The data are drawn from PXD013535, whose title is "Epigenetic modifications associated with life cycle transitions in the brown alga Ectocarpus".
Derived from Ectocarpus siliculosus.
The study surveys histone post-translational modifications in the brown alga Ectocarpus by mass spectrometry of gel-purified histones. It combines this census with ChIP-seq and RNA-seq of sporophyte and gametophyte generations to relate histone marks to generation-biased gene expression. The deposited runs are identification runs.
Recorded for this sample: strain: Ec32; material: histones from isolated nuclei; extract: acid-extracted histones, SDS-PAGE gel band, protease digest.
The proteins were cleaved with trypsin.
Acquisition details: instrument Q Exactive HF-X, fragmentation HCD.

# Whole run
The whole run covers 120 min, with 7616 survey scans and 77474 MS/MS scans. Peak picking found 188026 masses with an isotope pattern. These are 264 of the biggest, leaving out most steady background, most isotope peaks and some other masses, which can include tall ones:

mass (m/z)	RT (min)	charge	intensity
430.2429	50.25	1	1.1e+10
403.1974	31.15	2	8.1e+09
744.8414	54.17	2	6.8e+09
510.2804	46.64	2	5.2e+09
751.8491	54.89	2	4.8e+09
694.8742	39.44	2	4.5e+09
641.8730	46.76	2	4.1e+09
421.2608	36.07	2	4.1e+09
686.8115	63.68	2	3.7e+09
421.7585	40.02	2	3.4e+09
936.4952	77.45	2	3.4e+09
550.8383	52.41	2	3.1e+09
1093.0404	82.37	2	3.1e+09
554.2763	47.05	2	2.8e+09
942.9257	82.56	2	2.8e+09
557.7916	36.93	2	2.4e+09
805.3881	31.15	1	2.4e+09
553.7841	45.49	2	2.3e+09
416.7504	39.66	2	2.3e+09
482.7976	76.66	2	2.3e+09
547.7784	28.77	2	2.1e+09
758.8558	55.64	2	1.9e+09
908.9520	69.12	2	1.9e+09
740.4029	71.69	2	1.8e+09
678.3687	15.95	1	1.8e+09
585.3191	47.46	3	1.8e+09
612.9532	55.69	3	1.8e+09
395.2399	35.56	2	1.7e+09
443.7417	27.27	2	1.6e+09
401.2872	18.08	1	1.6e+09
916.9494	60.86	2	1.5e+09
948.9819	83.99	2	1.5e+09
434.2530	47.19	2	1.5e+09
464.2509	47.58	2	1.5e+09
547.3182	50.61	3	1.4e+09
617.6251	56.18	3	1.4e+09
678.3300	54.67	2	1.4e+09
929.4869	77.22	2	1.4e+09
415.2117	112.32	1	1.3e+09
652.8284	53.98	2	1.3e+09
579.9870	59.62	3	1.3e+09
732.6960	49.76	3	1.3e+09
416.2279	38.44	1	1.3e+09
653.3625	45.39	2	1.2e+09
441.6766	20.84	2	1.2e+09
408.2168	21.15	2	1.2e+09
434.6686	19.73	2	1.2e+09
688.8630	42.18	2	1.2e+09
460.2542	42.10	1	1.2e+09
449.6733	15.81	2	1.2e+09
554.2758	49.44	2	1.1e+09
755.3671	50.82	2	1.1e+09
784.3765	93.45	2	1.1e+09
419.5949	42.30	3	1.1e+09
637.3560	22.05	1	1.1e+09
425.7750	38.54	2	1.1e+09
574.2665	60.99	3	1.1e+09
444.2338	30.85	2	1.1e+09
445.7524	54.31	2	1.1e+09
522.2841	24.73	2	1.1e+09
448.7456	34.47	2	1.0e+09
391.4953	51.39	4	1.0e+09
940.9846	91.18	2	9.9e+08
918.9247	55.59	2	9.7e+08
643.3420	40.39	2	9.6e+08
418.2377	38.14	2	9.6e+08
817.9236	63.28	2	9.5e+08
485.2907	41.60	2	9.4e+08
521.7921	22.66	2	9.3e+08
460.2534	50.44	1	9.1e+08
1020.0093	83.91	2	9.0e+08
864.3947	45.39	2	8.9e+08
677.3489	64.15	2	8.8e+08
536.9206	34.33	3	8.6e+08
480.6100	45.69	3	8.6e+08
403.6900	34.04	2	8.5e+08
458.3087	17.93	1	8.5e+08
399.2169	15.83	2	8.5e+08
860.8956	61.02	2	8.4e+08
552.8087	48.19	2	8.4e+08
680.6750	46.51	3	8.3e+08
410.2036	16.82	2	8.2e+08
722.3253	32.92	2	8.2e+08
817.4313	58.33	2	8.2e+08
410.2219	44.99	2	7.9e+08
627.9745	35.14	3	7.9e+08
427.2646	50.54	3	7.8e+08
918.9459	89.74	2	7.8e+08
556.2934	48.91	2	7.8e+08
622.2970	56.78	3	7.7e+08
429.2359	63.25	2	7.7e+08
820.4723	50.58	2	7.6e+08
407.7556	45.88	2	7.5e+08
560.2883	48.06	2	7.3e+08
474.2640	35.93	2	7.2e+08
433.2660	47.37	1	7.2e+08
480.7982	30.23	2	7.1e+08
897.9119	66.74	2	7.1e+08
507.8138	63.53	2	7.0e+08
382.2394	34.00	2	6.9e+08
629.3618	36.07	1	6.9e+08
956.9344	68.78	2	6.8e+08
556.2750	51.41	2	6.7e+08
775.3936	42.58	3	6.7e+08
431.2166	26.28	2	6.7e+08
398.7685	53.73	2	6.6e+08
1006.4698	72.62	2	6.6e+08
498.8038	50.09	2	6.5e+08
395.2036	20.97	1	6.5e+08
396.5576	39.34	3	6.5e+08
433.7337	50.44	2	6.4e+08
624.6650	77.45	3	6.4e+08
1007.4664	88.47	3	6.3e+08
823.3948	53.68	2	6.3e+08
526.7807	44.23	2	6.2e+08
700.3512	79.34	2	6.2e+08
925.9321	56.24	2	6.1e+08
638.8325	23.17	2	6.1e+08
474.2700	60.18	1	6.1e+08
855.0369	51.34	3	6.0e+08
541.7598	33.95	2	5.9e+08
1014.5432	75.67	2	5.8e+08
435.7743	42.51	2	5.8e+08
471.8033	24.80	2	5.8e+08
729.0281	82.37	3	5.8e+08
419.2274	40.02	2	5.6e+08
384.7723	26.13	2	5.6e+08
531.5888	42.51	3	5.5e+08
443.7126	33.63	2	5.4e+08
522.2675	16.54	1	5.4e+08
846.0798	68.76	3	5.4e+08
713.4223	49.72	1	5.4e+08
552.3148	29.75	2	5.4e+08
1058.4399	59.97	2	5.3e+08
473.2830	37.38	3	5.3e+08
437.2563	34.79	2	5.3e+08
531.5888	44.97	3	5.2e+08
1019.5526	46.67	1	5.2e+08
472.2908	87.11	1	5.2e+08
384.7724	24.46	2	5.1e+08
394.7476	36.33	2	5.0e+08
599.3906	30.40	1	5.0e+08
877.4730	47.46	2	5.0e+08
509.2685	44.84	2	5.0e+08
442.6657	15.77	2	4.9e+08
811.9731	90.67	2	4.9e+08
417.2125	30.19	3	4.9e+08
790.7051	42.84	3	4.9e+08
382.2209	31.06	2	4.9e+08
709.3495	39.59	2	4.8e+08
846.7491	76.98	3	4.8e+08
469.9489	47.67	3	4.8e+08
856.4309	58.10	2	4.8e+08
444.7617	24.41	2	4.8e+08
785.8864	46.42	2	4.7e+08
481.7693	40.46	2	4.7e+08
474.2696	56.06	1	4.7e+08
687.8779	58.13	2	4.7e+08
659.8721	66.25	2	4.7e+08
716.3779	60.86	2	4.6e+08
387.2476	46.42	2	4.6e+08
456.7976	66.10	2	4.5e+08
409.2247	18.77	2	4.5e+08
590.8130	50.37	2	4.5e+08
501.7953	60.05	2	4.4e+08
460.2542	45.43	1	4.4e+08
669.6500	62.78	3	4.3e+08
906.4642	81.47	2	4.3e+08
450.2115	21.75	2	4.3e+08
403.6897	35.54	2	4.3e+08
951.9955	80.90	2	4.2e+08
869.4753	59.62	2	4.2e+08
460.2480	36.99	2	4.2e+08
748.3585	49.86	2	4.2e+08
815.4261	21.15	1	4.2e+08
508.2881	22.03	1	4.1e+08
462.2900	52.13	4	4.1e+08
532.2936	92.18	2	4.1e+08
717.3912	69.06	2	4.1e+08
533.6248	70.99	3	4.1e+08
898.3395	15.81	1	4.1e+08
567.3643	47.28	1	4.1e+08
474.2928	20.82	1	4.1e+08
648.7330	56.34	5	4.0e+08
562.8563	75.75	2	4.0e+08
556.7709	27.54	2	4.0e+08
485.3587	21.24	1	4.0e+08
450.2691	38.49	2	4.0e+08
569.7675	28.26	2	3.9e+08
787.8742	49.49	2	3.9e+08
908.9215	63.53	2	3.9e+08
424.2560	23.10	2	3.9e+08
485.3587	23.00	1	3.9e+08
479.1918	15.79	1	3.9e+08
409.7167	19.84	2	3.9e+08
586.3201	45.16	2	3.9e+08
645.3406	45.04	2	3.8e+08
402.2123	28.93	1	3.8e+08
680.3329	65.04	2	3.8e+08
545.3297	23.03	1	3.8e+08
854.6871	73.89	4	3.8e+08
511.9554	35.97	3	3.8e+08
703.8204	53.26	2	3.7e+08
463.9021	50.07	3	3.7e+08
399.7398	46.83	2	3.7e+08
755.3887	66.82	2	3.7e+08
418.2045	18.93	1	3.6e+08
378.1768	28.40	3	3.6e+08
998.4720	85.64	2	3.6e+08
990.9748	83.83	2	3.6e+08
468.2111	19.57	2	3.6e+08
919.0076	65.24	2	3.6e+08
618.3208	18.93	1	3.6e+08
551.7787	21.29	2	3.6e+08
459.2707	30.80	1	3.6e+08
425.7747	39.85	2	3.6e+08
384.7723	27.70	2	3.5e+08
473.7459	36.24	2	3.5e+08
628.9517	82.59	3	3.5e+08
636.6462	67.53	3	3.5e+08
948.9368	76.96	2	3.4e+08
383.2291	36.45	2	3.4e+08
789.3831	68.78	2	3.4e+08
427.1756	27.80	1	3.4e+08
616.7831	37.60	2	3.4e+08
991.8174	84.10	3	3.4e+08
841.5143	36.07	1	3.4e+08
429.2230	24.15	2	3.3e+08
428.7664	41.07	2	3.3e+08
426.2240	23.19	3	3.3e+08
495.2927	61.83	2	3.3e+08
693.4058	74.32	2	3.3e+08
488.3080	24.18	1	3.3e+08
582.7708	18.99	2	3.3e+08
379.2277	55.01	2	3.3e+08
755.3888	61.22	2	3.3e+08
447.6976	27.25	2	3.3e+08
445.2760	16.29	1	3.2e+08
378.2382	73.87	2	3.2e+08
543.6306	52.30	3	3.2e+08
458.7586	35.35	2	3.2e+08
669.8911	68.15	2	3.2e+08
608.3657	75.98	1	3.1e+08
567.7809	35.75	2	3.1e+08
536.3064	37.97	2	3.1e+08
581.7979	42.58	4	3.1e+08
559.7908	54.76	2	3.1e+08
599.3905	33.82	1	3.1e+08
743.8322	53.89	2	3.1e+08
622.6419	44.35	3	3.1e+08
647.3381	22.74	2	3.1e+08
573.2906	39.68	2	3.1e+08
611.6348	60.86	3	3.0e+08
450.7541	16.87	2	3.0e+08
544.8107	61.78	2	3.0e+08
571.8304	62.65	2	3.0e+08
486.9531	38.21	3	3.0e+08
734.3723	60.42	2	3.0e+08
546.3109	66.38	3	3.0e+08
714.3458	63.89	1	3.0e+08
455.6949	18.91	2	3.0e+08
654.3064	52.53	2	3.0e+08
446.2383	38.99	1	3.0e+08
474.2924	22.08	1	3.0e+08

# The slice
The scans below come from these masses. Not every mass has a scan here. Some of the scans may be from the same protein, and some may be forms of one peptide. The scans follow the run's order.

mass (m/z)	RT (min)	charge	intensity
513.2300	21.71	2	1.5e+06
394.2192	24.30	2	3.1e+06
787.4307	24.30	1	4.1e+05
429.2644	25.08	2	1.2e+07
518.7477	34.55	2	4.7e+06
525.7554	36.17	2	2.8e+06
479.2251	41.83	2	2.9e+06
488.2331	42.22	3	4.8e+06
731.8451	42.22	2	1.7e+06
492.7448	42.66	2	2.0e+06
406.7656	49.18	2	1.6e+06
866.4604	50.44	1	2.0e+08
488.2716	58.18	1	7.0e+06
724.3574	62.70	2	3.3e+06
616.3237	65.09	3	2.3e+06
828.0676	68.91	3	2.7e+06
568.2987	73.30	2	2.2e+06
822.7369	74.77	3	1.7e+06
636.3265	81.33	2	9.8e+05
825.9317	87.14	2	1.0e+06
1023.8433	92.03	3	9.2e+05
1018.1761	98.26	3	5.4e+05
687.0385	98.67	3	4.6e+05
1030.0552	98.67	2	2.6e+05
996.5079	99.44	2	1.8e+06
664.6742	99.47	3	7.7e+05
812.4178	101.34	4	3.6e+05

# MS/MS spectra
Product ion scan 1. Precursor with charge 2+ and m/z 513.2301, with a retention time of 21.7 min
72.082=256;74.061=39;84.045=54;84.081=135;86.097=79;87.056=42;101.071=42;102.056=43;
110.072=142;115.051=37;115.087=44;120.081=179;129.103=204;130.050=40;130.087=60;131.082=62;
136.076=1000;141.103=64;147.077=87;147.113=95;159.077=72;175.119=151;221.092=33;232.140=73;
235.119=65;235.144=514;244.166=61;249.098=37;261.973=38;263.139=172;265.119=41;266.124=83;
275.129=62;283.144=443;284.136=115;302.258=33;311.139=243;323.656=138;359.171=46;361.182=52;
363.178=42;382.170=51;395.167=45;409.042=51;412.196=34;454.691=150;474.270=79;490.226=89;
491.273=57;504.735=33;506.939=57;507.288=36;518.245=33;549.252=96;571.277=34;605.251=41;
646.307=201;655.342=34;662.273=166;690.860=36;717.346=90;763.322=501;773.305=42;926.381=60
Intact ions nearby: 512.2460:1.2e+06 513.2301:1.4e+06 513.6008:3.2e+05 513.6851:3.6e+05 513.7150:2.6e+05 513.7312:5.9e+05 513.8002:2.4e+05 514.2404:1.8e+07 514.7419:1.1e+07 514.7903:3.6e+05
Assigned peaks:
175.119  y1
232.140  y2
361.182  y3
490.226  y4
605.251  y5
662.273  y6
763.322  y7
926.381  y8
263.139  b2
454.691  y8-H2O(2+)
235.144  a2
131.082  TG-CO internal
159.077  TG internal
265.119  YT internal
72.082  imm V
74.061  imm T
84.045  imm E-H2O
102.056  imm E
136.076  imm Y
Proposed peptide: VYTGDEEGR [99%]

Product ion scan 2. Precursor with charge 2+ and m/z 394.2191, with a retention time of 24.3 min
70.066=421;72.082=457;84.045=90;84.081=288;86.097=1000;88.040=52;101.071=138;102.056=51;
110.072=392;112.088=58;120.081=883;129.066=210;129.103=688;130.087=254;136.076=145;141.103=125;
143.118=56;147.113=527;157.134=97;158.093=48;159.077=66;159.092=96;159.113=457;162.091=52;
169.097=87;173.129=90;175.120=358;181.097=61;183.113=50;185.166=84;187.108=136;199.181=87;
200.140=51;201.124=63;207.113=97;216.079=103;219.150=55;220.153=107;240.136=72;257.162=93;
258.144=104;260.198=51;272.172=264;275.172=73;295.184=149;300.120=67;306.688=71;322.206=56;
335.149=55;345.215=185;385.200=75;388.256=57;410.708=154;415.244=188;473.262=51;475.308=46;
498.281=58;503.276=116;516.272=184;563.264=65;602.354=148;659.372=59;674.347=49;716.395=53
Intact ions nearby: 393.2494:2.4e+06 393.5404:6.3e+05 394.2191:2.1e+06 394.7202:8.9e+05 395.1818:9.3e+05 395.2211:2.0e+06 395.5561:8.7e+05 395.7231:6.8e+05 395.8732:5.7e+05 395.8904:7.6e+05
Assigned peaks:
147.113  y1
275.172  y2
388.256  y3
602.354  y5
659.372  y6
716.395  y7
129.066  b2
129.103  y1-H2O
130.087  y1-NH3
257.162  y2-H2O
258.144  y2-NH3
101.071  a2
158.093  a3
72.082  imm V
84.045  imm Q-NH3
84.081  imm K-NH3
86.097  imm L/I
88.040  imm D
Proposed peptide: AGGVDLQK [99%]

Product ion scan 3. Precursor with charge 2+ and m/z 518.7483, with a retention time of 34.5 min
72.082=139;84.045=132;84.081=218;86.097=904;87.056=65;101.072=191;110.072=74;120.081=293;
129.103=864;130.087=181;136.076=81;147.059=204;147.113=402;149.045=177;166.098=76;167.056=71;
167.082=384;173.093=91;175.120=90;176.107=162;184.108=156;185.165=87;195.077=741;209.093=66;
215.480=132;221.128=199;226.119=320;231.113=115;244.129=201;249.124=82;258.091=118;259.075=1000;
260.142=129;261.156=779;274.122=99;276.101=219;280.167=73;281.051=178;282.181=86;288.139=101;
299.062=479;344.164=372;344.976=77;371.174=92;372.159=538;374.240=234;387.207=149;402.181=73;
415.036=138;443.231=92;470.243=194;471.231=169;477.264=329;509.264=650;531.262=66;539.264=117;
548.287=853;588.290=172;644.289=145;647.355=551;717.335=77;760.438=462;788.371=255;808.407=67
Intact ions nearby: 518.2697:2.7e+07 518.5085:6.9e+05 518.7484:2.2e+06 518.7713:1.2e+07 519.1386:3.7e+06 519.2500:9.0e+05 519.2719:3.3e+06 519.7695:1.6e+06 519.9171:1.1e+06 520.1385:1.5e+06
Assigned peaks:
175.120  y1
531.262  y4
588.290  y5
717.335  y6
788.371  y7
249.124  b2
231.113  b2-H2O
221.128  a2
72.082  imm V
84.045  imm E-H2O
120.081  imm F
Proposed peptide: FTAEGVC(cam)PR [90%]

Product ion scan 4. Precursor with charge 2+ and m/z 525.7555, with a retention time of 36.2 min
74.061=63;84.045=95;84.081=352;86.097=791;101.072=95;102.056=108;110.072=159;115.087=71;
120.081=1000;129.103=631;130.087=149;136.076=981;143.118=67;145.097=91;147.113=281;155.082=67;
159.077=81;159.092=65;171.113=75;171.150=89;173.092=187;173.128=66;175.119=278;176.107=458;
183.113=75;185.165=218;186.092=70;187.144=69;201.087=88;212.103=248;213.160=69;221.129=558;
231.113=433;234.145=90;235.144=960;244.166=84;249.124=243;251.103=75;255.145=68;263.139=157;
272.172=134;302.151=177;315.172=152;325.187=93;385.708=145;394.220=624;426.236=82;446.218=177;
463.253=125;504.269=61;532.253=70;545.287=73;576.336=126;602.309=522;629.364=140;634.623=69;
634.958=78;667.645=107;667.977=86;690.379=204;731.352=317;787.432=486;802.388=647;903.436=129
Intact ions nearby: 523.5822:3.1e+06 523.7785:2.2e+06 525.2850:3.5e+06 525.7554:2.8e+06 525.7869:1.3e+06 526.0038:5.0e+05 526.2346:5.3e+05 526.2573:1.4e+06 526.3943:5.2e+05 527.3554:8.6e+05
Relative to scan 3, this peptide measures about 14.01 Da heavier. The peaks in common include that scan's b2 and y1. Moved by the same mass: scan 3's y4 to 545.287, y5 to 602.309, y6 to 731.352, y7 to 802.388.
Assigned peaks:
175.119  y1
272.172  y2
446.218  y3
545.287  y4
602.309  y5
731.352  y6
802.388  y7
903.436  y8
249.124  b2
255.145  y2-NH3
231.113  b2-H2O
302.151  b3-H2O
221.129  a2
74.061  imm T
84.045  imm E-H2O
102.056  imm E
120.081  imm F
Proposed peptide: FTAEGVC(pam)PR [90%]

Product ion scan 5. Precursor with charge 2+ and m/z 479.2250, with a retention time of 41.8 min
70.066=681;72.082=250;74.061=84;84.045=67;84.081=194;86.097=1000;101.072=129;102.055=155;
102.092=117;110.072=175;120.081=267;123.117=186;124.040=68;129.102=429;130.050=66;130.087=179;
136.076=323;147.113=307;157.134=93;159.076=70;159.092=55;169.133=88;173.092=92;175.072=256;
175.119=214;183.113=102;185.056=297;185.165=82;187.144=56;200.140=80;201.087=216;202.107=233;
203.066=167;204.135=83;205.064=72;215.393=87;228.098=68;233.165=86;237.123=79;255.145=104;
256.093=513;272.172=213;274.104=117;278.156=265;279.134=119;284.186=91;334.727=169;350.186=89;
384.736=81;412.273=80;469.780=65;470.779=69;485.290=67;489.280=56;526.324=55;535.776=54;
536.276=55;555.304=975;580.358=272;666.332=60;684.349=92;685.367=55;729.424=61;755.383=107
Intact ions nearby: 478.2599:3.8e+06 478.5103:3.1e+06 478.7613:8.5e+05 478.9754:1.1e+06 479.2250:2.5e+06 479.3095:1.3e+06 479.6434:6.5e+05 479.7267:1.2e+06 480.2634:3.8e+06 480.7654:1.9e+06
Assigned peaks:
175.119  y1
272.172  y2
555.304  y4
278.156  y4(2+)
684.349  y5
755.383  y6
203.066  b2
274.104  b3
255.145  y2-NH3
666.332  y5-H2O
185.056  b2-H2O
256.093  b3-H2O
175.072  a2
70.066  imm P
84.045  imm E-H2O
102.055  imm E
159.092  imm W
Proposed peptide: DSAEPWPR [99%]

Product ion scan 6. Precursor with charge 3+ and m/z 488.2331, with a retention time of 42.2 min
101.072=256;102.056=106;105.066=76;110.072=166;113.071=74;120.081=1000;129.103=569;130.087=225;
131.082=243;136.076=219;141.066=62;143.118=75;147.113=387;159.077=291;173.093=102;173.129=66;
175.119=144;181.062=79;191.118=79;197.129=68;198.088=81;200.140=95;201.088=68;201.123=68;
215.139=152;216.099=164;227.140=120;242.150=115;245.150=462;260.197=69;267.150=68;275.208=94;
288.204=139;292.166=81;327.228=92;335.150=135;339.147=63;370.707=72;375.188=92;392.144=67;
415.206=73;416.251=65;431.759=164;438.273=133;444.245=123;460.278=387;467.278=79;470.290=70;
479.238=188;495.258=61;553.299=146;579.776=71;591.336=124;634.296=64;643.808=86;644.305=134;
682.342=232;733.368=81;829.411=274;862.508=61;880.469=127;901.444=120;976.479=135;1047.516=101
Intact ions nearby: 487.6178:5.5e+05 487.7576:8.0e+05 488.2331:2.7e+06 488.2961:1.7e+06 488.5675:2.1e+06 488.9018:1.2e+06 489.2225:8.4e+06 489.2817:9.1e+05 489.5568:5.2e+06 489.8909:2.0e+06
Assigned peaks:
147.113  y1
275.208  y2
438.273  y3
553.299  y4
682.342  y5
829.411  y6
415.206  y6(2+)
976.479  y7
1047.516  y8
159.077  b2
129.103  y1-H2O
130.087  y1-NH3
579.776  y9-H2O(2+)
643.808  y10-H2O(2+)
644.305  y10-NH3(2+)
141.066  b2-H2O
131.082  a2
173.093  EA-CO internal
198.088  SQ-H2O internal
201.088  EA internal
216.099  SQ internal
292.166  YK internal
392.144  FED internal
101.072  imm Q
102.056  imm E
120.081  imm F
136.076  imm Y
Proposed peptide: ASQEAFFEDYKK [99%]

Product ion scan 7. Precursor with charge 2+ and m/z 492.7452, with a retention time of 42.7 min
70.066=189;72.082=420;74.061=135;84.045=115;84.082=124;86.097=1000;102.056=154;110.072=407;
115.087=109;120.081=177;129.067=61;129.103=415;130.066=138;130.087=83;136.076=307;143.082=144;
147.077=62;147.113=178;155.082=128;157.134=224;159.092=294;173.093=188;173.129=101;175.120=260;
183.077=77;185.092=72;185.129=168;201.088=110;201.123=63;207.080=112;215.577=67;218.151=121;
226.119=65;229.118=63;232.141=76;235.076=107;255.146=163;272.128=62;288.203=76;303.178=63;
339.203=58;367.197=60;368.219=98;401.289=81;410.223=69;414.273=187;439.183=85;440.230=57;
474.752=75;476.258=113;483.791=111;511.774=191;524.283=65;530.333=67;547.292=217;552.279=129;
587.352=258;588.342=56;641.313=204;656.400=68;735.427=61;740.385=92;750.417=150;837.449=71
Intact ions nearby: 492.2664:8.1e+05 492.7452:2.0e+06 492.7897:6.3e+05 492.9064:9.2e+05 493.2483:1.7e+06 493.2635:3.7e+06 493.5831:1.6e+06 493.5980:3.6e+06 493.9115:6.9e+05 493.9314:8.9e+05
Assigned peaks:
175.120  y1
288.203  y2
401.289  y3
530.333  y4
587.352  y5
750.417  y6
837.449  y7
235.076  b2
367.197  y6-NH3(2+)
410.223  y7-H2O(2+)
207.080  a2
84.045  imm E-H2O
86.097  imm L/I
102.056  imm E
136.076  imm Y
Proposed peptide: M(ox)SYGEILR [99%]

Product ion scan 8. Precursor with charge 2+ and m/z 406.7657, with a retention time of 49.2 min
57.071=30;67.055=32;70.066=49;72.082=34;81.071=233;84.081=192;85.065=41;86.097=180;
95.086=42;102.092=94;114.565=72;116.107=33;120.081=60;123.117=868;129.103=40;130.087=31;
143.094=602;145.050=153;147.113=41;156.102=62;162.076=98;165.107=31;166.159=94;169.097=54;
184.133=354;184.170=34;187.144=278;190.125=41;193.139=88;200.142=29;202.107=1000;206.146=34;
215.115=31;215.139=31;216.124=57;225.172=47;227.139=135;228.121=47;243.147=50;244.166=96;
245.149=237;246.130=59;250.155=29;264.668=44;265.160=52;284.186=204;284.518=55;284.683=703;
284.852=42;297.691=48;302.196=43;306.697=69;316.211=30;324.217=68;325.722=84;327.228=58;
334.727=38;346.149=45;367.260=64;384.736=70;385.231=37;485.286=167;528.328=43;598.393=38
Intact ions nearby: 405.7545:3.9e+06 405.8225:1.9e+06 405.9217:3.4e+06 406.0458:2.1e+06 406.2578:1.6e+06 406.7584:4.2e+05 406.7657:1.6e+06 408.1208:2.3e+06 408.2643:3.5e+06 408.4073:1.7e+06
Assigned peaks:
147.113  y1
244.166  y2
598.393  y6
215.139  b2
129.103  y1-H2O
130.087  y1-NH3
227.139  y2-NH3
187.144  a2
70.066  imm P
84.081  imm K-NH3
86.097  imm L/I
Proposed peptide: TLGLLAPK [90%]

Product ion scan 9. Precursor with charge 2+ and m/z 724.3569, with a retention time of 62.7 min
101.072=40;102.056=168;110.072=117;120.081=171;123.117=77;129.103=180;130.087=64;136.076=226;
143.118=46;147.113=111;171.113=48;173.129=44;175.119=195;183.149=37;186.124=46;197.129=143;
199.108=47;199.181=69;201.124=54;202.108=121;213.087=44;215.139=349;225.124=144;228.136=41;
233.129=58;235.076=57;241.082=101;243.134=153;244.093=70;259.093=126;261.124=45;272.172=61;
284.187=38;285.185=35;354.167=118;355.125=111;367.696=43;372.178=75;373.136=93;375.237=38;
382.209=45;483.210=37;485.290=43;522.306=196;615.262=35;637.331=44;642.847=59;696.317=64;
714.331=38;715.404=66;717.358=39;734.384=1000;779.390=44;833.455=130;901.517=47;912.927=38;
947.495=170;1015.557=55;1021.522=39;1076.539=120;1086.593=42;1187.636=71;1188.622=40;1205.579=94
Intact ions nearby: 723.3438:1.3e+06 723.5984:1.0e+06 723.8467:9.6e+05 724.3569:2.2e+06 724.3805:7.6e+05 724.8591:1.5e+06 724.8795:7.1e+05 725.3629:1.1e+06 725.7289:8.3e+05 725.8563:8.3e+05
Assigned peaks:
175.119  y1
375.237  y3
522.306  y4
637.331  y5
734.384  y6
367.696  y6(2+)
833.455  y7
947.495  y8
1076.539  y9
1205.579  y10
243.134  b2
372.178  b3
615.262  b5
714.331  b6
717.358  y6-NH3
225.124  b2-H2O
354.167  b3-H2O
483.210  b4-H2O
696.317  b6-H2O
102.056  a1
215.139  a2
173.129  TV-CO internal
197.129  VP internal
201.124  TV internal
213.087  PD internal
241.082  EE-H2O internal
244.093  EN internal
259.093  EE internal
355.125  EEN-H2O internal
373.136  EEN internal
120.081  imm F
Proposed peptide: ELEENVPDFTVR [99%]

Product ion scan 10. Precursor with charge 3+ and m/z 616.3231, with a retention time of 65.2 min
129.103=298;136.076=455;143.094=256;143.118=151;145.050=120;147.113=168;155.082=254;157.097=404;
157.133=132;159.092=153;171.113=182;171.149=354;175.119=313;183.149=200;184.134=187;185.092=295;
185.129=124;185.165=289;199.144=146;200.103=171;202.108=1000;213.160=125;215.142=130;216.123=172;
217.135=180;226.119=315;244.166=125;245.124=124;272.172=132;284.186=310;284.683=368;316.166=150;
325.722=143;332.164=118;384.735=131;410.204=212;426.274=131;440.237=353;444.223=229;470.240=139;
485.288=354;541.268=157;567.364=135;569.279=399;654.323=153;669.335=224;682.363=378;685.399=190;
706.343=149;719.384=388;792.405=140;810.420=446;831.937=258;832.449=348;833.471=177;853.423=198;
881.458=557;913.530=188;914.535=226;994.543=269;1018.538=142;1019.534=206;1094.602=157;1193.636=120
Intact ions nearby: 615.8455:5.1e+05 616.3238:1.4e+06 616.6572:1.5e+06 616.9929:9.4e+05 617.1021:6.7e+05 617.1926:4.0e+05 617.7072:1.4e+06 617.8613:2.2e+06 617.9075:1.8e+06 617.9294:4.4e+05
Assigned peaks:
175.119  y1
440.237  y4
569.279  y5
682.363  y6
810.420  y7
881.458  y8
994.543  y9
1193.636  y11
719.384  y13(2+)
831.937  y16(2+)
185.092  b2
410.204  b5
654.323  b7
853.423  b9
792.405  y7-H2O
1019.534  b11-H2O
157.097  a2
226.119  PGA internal
316.166  APF internal
426.274  LAQL internal
444.223  PFAQ internal
470.240  PGAPF internal
Proposed peptide: PSPGAPFAQLAQLEGHAR [99%]

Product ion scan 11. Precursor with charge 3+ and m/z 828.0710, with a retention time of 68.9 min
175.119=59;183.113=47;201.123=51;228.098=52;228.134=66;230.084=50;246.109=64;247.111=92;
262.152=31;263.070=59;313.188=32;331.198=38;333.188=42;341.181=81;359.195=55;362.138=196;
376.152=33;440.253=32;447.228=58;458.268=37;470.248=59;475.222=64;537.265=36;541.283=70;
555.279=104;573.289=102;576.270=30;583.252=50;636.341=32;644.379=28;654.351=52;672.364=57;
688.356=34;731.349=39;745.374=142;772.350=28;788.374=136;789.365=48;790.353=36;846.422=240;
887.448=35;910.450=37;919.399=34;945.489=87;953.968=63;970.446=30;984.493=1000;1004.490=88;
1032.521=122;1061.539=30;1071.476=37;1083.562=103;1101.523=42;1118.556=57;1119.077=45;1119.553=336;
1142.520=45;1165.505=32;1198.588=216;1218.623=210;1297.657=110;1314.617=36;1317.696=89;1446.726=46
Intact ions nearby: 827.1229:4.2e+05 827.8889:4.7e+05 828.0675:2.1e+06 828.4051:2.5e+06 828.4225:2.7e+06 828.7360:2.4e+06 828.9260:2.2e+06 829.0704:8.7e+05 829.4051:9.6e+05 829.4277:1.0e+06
Assigned peaks:
175.119  y1
262.152  y2
333.188  y3
470.248  y4
541.283  y5
688.356  y6
745.374  y7
846.422  y8
945.489  y9
1032.521  y10
1119.553  y11
1218.623  y12
1317.696  y13
1446.726  y14
910.450  y18(2+)
953.968  y19(2+)
1004.490  y20(2+)
1118.556  y22(2+)
247.111  b2
362.138  b3
475.222  b4
576.270  b5
1165.505  b11
183.113  b2-CH4SO
447.228  a4
201.123  VT internal
263.070  M(ox)D internal
376.152  M(ox)DL internal
Proposed peptide: VM(ox)DLTSGSTQEVVSSVTGFAHASR [99%]
Further peaks fit a co-eluting peptide: TGSIVDVPVGPEC(cam)LGR, charge 2, m/z 828.43; its peaks: b3 246.109, b4 359.195, b6 573.289, y6 731.349, y7 788.374, y9 984.493, y10 1083.562, y11 1198.588, y12 1297.657

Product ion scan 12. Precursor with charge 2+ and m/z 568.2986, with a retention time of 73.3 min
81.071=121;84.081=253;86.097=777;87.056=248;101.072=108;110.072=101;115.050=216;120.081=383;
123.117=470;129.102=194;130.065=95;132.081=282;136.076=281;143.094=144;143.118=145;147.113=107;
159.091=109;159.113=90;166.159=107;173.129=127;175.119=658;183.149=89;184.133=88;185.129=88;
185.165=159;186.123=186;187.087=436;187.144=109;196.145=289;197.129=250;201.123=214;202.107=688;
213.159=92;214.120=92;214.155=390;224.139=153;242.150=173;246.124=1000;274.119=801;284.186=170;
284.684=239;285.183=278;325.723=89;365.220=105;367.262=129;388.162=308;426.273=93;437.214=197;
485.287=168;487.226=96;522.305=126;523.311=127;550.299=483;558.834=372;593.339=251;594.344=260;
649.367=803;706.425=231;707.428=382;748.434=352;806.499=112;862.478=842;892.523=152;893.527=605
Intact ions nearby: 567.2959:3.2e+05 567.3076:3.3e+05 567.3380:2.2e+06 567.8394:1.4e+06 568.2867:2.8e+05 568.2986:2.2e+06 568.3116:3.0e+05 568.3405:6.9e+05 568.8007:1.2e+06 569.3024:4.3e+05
Assigned peaks:
175.119  y1
437.214  y3
550.299  y4
649.367  y5
748.434  y6
862.478  y7
274.119  b2
388.162  b3
487.226  b4
246.124  a2
426.273  NVVL internal
86.097  imm L/I
87.056  imm N
120.081  imm F
159.091  imm W
Proposed peptide: SWNVVLFDR [99%]
Further peaks fit a co-eluting peptide: QLSVLAYIAR, charge 2, m/z 567.34; its peaks: b2 242.150, y4 522.305, y5 593.339, y6 706.425, y8 892.523

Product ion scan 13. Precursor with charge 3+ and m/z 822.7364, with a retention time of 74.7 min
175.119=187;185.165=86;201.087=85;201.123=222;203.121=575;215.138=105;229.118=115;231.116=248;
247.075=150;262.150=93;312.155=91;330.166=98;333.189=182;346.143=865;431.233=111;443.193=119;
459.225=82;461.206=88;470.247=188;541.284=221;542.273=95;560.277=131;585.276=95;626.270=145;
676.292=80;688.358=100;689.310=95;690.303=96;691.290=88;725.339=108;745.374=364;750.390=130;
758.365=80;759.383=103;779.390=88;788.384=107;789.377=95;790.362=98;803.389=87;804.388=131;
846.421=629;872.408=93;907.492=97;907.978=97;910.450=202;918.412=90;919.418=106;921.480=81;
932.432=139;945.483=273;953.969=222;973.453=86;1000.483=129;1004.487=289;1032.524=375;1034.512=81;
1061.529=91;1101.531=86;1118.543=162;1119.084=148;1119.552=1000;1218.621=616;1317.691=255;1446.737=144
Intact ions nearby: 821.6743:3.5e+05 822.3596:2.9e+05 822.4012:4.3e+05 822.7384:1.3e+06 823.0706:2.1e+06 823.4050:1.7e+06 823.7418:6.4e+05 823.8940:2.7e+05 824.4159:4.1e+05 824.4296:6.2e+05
Against scan 11, this peptide measures about 16.00 Da lighter. Recurring here: that scan's y11, y12, y13, y14, y18(2+), y19(2+), y20(2+) and y22(2+). Shifted by that mass: scan 11's b3 to 346.143, b4 to 459.225, b5 to 560.277.
Assigned peaks:
175.119  y1
262.150  y2
333.189  y3
470.247  y4
541.284  y5
688.358  y6
745.374  y7
846.421  y8
945.483  y9
1032.524  y10
1119.552  y11
1218.621  y12
1317.691  y13
1446.737  y14
910.450  y18(2+)
953.969  y19(2+)
1004.487  y20(2+)
1118.543  y22(2+)
231.116  b2
346.143  b3
459.225  b4
560.277  b5
1101.531  y11-H2O
779.390  y15-NH3(2+)
203.121  a2
431.233  a4
201.123  VT internal
215.138  LT internal
229.118  DL internal
247.075  MD internal
312.155  DLT-H2O internal
330.166  DLT internal
461.206  MDLT internal
Proposed peptide: VMDLTSGSTQEVVSSVTGFAHASR [99%]

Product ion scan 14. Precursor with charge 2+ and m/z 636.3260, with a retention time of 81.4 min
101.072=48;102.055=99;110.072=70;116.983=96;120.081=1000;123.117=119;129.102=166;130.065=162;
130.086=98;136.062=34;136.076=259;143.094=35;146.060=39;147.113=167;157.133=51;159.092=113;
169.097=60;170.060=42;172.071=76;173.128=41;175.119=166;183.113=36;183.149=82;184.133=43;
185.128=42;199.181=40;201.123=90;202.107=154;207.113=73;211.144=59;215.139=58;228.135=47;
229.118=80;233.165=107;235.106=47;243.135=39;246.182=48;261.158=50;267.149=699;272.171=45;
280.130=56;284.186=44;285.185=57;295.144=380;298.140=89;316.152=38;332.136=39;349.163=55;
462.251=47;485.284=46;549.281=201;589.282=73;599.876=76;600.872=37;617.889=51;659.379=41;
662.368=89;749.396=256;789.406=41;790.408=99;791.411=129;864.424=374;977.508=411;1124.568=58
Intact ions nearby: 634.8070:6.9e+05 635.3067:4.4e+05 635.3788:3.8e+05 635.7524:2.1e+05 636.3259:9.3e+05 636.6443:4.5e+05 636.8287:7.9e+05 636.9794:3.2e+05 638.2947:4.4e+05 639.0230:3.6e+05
Assigned peaks:
175.119  y1
349.163  y2
462.251  y3
549.281  y4
662.368  y5
749.396  y6
864.424  y7
977.508  y8
1124.568  y9
295.144  b2
332.136  y2-NH3
267.149  a2
173.128  SL-CO internal
183.113  SL-H2O internal
201.123  SL internal
229.118  LD internal
233.165  FL-CO internal
261.158  FL internal
298.140  LDS-H2O internal
316.152  LDS internal
120.081  imm F
Proposed peptide: FFLDSLSIC(pam)R [90%]

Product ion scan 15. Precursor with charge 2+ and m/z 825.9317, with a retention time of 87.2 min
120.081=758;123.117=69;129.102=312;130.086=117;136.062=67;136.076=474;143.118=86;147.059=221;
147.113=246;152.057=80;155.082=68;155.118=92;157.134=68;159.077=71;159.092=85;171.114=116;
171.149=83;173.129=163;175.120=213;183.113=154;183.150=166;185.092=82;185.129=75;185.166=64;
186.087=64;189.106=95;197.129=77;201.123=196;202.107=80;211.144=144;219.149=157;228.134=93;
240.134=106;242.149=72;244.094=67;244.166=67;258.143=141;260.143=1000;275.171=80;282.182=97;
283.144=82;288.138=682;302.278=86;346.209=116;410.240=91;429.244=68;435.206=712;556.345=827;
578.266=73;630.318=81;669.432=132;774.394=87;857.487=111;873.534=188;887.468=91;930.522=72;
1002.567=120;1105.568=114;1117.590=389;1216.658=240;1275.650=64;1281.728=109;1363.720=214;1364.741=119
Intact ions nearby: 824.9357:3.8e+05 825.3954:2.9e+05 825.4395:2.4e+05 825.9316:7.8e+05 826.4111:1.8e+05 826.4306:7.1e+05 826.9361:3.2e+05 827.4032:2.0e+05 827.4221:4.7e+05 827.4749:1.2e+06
Assigned peaks:
147.113  y1
275.171  y2
346.209  y3
556.345  y5
669.432  y6
1002.567  y9
1117.590  y10
1216.658  y11
1363.720  y12
288.138  b2
435.206  b3
129.102  y1-H2O
130.086  y1-NH3
258.143  y2-NH3
147.059  a1
260.143  a2
157.134  LA-CO internal
183.150  LP-CO internal
185.129  LA internal
211.144  LP internal
282.182  PLA internal
410.240  PLAQ internal
120.081  imm F
Proposed peptide: C(pam)LFVDEGFLPLAQK [70%]; else none of these [30%]

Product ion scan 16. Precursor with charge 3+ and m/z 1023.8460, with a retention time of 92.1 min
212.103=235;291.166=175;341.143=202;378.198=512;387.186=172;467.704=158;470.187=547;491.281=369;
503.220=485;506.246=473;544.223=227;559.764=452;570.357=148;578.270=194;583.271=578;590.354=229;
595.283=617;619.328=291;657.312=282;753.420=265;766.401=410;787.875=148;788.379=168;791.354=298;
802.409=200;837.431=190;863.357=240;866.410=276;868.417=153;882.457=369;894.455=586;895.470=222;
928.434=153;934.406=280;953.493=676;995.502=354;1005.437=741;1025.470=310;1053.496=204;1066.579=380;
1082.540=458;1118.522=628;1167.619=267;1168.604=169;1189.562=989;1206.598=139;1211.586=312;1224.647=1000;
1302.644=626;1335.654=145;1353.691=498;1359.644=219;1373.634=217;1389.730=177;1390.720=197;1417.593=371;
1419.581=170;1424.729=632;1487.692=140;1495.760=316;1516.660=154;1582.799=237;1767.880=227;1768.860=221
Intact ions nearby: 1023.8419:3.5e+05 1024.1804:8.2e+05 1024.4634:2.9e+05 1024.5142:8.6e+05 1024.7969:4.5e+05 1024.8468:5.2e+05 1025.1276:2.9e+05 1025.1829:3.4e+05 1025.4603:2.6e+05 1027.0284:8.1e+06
Assigned peaks:
291.166  y3
378.198  y4
491.281  y5
590.354  y6
753.420  y7
882.457  y8
953.493  y9
1066.579  y10
1167.619  y11
1224.647  y12
1353.691  y13
1424.729  y14
1495.760  y15
1582.799  y16
1767.880  y18
863.357  b9
934.406  b10
467.704  b10(2+)
1005.437  b11
503.220  b11(2+)
1118.522  b12
559.764  b12(2+)
1189.562  b13
595.283  b13(2+)
1302.644  b14
787.875  b17(2+)
788.379  b17(2+) isotope
Proposed peptide: DNGGHEGPVAALAIGQSAAEGTLAEYVISGSK [99%]

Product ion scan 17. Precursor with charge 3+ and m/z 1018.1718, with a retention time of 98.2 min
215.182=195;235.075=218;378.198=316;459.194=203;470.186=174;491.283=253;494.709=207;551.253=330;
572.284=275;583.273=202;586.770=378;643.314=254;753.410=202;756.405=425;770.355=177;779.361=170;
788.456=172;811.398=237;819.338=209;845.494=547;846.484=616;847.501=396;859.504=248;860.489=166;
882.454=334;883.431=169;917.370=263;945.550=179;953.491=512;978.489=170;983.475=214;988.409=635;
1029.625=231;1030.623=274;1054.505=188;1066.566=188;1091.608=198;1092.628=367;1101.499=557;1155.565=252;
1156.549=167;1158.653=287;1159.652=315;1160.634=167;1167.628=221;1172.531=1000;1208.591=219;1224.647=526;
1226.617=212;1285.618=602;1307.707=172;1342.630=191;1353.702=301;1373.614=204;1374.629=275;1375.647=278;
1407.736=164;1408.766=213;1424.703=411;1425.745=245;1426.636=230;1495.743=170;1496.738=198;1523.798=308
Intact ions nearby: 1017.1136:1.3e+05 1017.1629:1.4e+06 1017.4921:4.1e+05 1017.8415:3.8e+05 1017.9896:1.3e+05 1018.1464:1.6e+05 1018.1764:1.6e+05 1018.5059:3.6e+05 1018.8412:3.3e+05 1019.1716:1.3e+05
Compared with scan 16, the neutral mass is about 17.02 Da lighter. Recurring here: scan 16's y8, y9, y10, y11, y12, y13, y14 and y15. Shifted by that mass, divided by the ion's charge: that scan's b10 to 917.370, b10(2+) to 459.194, b11 to 988.409, b11(2+) to 494.709, b12 to 1101.499.
Assigned peaks:
378.198  y4
491.283  y5
753.410  y7
882.454  y8
953.491  y9
1066.566  y10
1167.628  y11
1224.647  y12
1353.702  y13
1424.703  y14
1495.743  y15
917.370  b10
459.194  b10(2+)
988.409  b11
494.709  b11(2+)
1101.499  b12
551.253  b12(2+)
1172.531  b13
586.770  b13(2+)
1285.618  b14
643.314  b14(2+)
1342.630  b15
779.361  b17(2+)
770.355  b17-H2O(2+)
1496.738  y15 isotope
Proposed peptide: DN(-nh3)GGHEGPVAALAIGQSAAEGTLAEYVISGSK [65%]; else none of these [35%]

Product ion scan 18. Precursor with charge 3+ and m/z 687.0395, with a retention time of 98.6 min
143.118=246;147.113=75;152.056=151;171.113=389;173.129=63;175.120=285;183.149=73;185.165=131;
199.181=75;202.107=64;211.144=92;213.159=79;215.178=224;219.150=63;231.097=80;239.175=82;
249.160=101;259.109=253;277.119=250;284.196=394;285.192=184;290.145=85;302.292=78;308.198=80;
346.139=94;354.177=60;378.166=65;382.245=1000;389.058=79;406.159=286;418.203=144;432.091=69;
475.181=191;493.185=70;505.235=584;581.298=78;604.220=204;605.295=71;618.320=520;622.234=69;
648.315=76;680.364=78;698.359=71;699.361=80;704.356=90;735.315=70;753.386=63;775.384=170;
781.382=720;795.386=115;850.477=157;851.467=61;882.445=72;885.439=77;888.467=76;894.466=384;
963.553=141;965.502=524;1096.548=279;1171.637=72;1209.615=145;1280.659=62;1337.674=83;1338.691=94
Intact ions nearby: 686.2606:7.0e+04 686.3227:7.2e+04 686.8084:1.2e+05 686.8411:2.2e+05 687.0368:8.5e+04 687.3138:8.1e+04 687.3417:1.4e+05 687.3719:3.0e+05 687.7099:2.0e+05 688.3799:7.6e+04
Assigned peaks:
175.120  y1
290.145  y2
418.203  y3
505.235  y4
618.320  y5
781.382  y6
894.466  y7
965.502  y8
1096.548  y9
1209.615  y10
1280.659  y11
1337.674  y12
753.386  y14(2+)
888.467  y18(2+)
171.113  b2
284.196  b3
850.477  b11
963.553  b12
143.118  a2
185.165  VI-CO internal
213.159  VI internal
Proposed peptide: AVIVGGGPAGALMALYLSQDR [99%]

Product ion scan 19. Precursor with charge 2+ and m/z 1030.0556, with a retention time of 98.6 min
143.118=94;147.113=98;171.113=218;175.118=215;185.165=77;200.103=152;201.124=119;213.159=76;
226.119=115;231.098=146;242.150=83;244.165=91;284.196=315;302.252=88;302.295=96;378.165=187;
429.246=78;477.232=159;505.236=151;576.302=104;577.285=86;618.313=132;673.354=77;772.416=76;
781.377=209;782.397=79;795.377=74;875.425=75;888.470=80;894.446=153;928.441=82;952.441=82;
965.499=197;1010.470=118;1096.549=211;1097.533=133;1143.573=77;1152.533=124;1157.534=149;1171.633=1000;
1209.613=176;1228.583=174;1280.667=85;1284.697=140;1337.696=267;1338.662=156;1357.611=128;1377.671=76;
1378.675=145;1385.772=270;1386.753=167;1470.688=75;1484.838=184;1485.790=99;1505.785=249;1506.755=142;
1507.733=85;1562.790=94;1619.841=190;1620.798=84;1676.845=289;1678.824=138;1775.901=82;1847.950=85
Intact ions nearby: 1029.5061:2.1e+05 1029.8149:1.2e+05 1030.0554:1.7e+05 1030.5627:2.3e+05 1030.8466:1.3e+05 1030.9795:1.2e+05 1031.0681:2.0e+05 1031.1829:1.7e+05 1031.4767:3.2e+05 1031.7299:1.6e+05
Same neutral mass as scan 18, at another charge and at about the same time. Shared peaks include scan 18's y5, y6, y8, y9, y10, y11, y12 and y18(2+).
Assigned peaks:
175.118  y1
505.236  y4
618.313  y5
781.377  y6
965.499  y8
1096.549  y9
1209.613  y10
1280.667  y11
1337.696  y12
1505.785  y14
1562.790  y15
1619.841  y16
1676.845  y17
1775.901  y18
888.470  y18(2+)
171.113  b2
284.196  b3
143.118  a2
200.103  AGA internal
226.119  GPA internal
242.150  GAL internal
Proposed peptide: AVIVGGGPAGALMALYLSQDR [99%]

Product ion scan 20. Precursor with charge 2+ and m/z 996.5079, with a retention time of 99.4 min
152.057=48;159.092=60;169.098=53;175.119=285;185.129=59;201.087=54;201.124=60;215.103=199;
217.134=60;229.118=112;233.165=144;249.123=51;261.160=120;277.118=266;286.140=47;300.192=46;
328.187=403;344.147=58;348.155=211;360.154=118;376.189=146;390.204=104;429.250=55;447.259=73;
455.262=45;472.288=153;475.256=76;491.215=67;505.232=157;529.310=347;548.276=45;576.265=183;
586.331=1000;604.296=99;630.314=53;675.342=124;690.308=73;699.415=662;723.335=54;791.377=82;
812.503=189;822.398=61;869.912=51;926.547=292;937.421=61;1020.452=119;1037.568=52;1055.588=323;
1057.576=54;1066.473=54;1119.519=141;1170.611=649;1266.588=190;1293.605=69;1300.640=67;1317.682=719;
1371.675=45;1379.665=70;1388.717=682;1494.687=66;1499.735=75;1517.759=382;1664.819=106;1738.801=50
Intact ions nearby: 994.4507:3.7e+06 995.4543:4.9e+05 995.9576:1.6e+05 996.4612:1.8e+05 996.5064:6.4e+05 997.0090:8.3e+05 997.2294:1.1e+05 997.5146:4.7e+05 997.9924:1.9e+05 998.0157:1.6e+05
Assigned peaks:
175.119  y1
472.288  y4
529.310  y5
586.331  y6
699.415  y7
812.503  y8
926.547  y9
1055.588  y10
1170.611  y11
1317.682  y12
1388.717  y13
1517.759  y14
1664.819  y15
215.103  b2
328.187  b3
475.256  b4
604.296  b5
675.342  b6
822.398  b7
1066.473  b9
1293.605  b11
455.262  y4-NH3
1037.568  y10-H2O
1499.735  y14-H2O
300.192  a3
447.259  a4
201.087  EA internal
201.124  TV internal
229.118  DL internal
233.165  LF-CO internal
249.123  FE-CO internal
261.160  LF internal
277.118  FE internal
348.155  FEA internal
376.189  DLF internal
390.204  LFE internal
505.232  DLFE internal
Proposed peptide: VDLFEAFDENIIGGPTVR [99%]

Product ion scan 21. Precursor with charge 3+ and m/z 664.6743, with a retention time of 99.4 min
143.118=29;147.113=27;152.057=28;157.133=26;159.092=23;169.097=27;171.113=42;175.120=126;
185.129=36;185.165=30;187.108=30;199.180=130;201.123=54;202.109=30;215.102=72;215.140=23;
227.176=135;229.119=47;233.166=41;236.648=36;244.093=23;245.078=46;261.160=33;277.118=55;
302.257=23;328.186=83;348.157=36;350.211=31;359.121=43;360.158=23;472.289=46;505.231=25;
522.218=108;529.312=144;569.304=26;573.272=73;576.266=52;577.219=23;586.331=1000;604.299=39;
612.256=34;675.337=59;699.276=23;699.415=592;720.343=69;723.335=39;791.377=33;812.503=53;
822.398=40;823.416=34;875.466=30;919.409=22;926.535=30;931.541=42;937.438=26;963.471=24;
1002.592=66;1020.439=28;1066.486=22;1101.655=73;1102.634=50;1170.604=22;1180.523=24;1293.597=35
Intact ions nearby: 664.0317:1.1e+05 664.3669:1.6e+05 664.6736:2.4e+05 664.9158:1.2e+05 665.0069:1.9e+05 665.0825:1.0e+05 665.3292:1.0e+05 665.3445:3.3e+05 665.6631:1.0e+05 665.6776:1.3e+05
Same neutral mass as scan 20, in a different charge state and at about the same time. The peaks in common include that scan's y1, y4, y5, y6, y7, y8, y9 and y11.
Assigned peaks:
175.120  y1
472.289  y4
236.648  y4(2+)
529.312  y5
586.331  y6
699.415  y7
350.211  y7(2+)
812.503  y8
926.535  y9
1170.604  y11
215.102  b2
328.186  b3
604.299  b5
675.337  b6
822.398  b7
937.438  b8
1066.486  b9
1180.523  b10
1293.597  b11
569.304  y6-NH3
919.409  b8-H2O
187.108  a2
143.118  IG-CO internal
171.113  IG internal
199.180  II-CO internal
201.123  TV internal
227.176  II internal
229.119  DL internal
233.166  LF-CO internal
244.093  EN internal
245.078  DE internal
261.160  LF internal
277.118  FE internal
348.157  FEA internal
359.121  DEN internal
505.231  DLFE internal
Proposed peptide: VDLFEAFDENIIGGPTVR [99%]

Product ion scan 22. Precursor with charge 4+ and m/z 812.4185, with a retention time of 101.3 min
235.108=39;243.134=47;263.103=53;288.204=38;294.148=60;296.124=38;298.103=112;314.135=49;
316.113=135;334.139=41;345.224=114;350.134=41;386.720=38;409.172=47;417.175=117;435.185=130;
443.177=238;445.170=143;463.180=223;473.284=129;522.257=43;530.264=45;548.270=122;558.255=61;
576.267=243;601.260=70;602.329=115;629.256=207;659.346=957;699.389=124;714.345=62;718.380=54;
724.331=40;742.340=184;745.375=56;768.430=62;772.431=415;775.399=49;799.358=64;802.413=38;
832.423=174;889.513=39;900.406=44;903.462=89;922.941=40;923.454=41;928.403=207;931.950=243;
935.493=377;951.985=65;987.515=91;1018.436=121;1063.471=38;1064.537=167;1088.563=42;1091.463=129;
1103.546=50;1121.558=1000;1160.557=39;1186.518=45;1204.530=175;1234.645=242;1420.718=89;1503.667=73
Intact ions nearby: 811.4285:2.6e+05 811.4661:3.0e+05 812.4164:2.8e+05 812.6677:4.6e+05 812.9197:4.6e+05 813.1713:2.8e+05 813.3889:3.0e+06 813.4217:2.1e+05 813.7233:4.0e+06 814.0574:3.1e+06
Assigned peaks:
294.148  y2
409.172  y3
522.257  y4
718.380  y6
775.399  y7
832.423  y8
903.462  y9
1160.557  y11
745.375  b13(2+)
951.985  b18(2+)
987.515  b19(2+)
768.430  y8-CH4SO
Proposed peptide: DKHPEVGWADLIQLASAAAIEQAGGPVIDM(ox)K [90%]
Further peaks fit a co-eluting peptide: EADFIPSEEWLGEYLGEQGLR, charge 3, m/z 813.39; its peaks: y2 288.204, b3 316.113, y3 345.224, b4 463.180, y4 473.284, b5 576.267, y5 602.329, y6 659.346, y7 772.431, y8 935.493, b9 1018.436, y9 1064.537, y10 1121.558, y11 1234.645, y12 1420.718, b13 1503.667

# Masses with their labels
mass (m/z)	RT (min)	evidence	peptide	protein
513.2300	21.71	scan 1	VYTGDEEGR	C3H1-type domain-containing protein (D8LJM7)
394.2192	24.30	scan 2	AGGVDLQK	Kynurenine 3-Monooxygenase (D7FRA5)
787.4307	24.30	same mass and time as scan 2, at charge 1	AGGVDLQK	Kynurenine 3-Monooxygenase (D7FRA5)
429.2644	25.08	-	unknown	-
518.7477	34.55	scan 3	FTAEGVC(cam)PR	APX
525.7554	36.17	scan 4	FTAEGVC(pam)PR	APX
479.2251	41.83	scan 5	DSAEPWPR	APX
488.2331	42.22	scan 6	ASQEAFFEDYKK	APX
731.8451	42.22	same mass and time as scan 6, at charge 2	ASQEAFFEDYKK	APX
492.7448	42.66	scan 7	M(ox)SYGEILR	Kynurenine 3-Monooxygenase (D7FRA5)
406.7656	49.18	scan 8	TLGLLAPK	Kynurenine 3-Monooxygenase (D7FRA5)
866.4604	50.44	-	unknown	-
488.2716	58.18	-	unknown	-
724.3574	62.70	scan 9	ELEENVPDFTVR	Kynurenine 3-Monooxygenase (D7FRA5)
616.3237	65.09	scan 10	PSPGAPFAQLAQLEGHAR	C3H1-type domain-containing protein (D8LJM7)
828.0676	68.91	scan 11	VM(ox)DLTSGSTQEVVSSVTGFAHASR	C3H1-type domain-containing protein (D8LJM7)
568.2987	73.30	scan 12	SWNVVLFDR	Kynurenine 3-Monooxygenase (D7FRA5)
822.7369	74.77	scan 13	VMDLTSGSTQEVVSSVTGFAHASR	C3H1-type domain-containing protein (D8LJM7)
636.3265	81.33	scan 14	FFLDSLSIC(pam)R	Kynurenine 3-Monooxygenase (D7FRA5)
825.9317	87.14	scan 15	C(pam)LFVDEGFLPLAQK (uncertain)	APX, if the peptide is right
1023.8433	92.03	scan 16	DNGGHEGPVAALAIGQSAAEGTLAEYVISGSK	C3H1-type domain-containing protein (D8LJM7)
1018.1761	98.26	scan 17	DN(-nh3)GGHEGPVAALAIGQSAAEGTLAEYVISGSK (uncertain)	C3H1-type domain-containing protein (D8LJM7), if the peptide is right
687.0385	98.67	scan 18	AVIVGGGPAGALMALYLSQDR	Kynurenine 3-Monooxygenase (D7FRA5)
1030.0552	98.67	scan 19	AVIVGGGPAGALMALYLSQDR	Kynurenine 3-Monooxygenase (D7FRA5)
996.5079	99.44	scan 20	VDLFEAFDENIIGGPTVR	Kynurenine 3-Monooxygenase (D7FRA5)
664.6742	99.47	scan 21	VDLFEAFDENIIGGPTVR	Kynurenine 3-Monooxygenase (D7FRA5)
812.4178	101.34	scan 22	DKHPEVGWADLIQLASAAAIEQAGGPVIDM(ox)K	APX

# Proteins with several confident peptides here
- Scans 1, 10, 11, 13 and 16: 4 peptides of C3H1-type domain-containing protein (Esi_0026_0119, D8LJM7). These scans cover residues 186-209, 224-232, 239-256 and 296-327 of its 443 residues. Scan 17 may belong here too.
- Scans 2, 7, 8, 9, 12, 14, 18, 19, 20 and 21: 8 peptides of Kynurenine 3-Monooxygenase (Esi_0212_0023, D7FRA5). These scans cover residues 15-35, 39-65, 72-79, 103-112, 177-188, 403-410 and 425-432 of its 464 residues.
- Scans 3, 4, 5, 6 and 22: 4 peptides of Ascorbate peroxidase (APX, D7G488). These scans cover residues 9-16, 50-80, 155-163 and 226-237 of its 257 residues. Scan 15 may belong here too.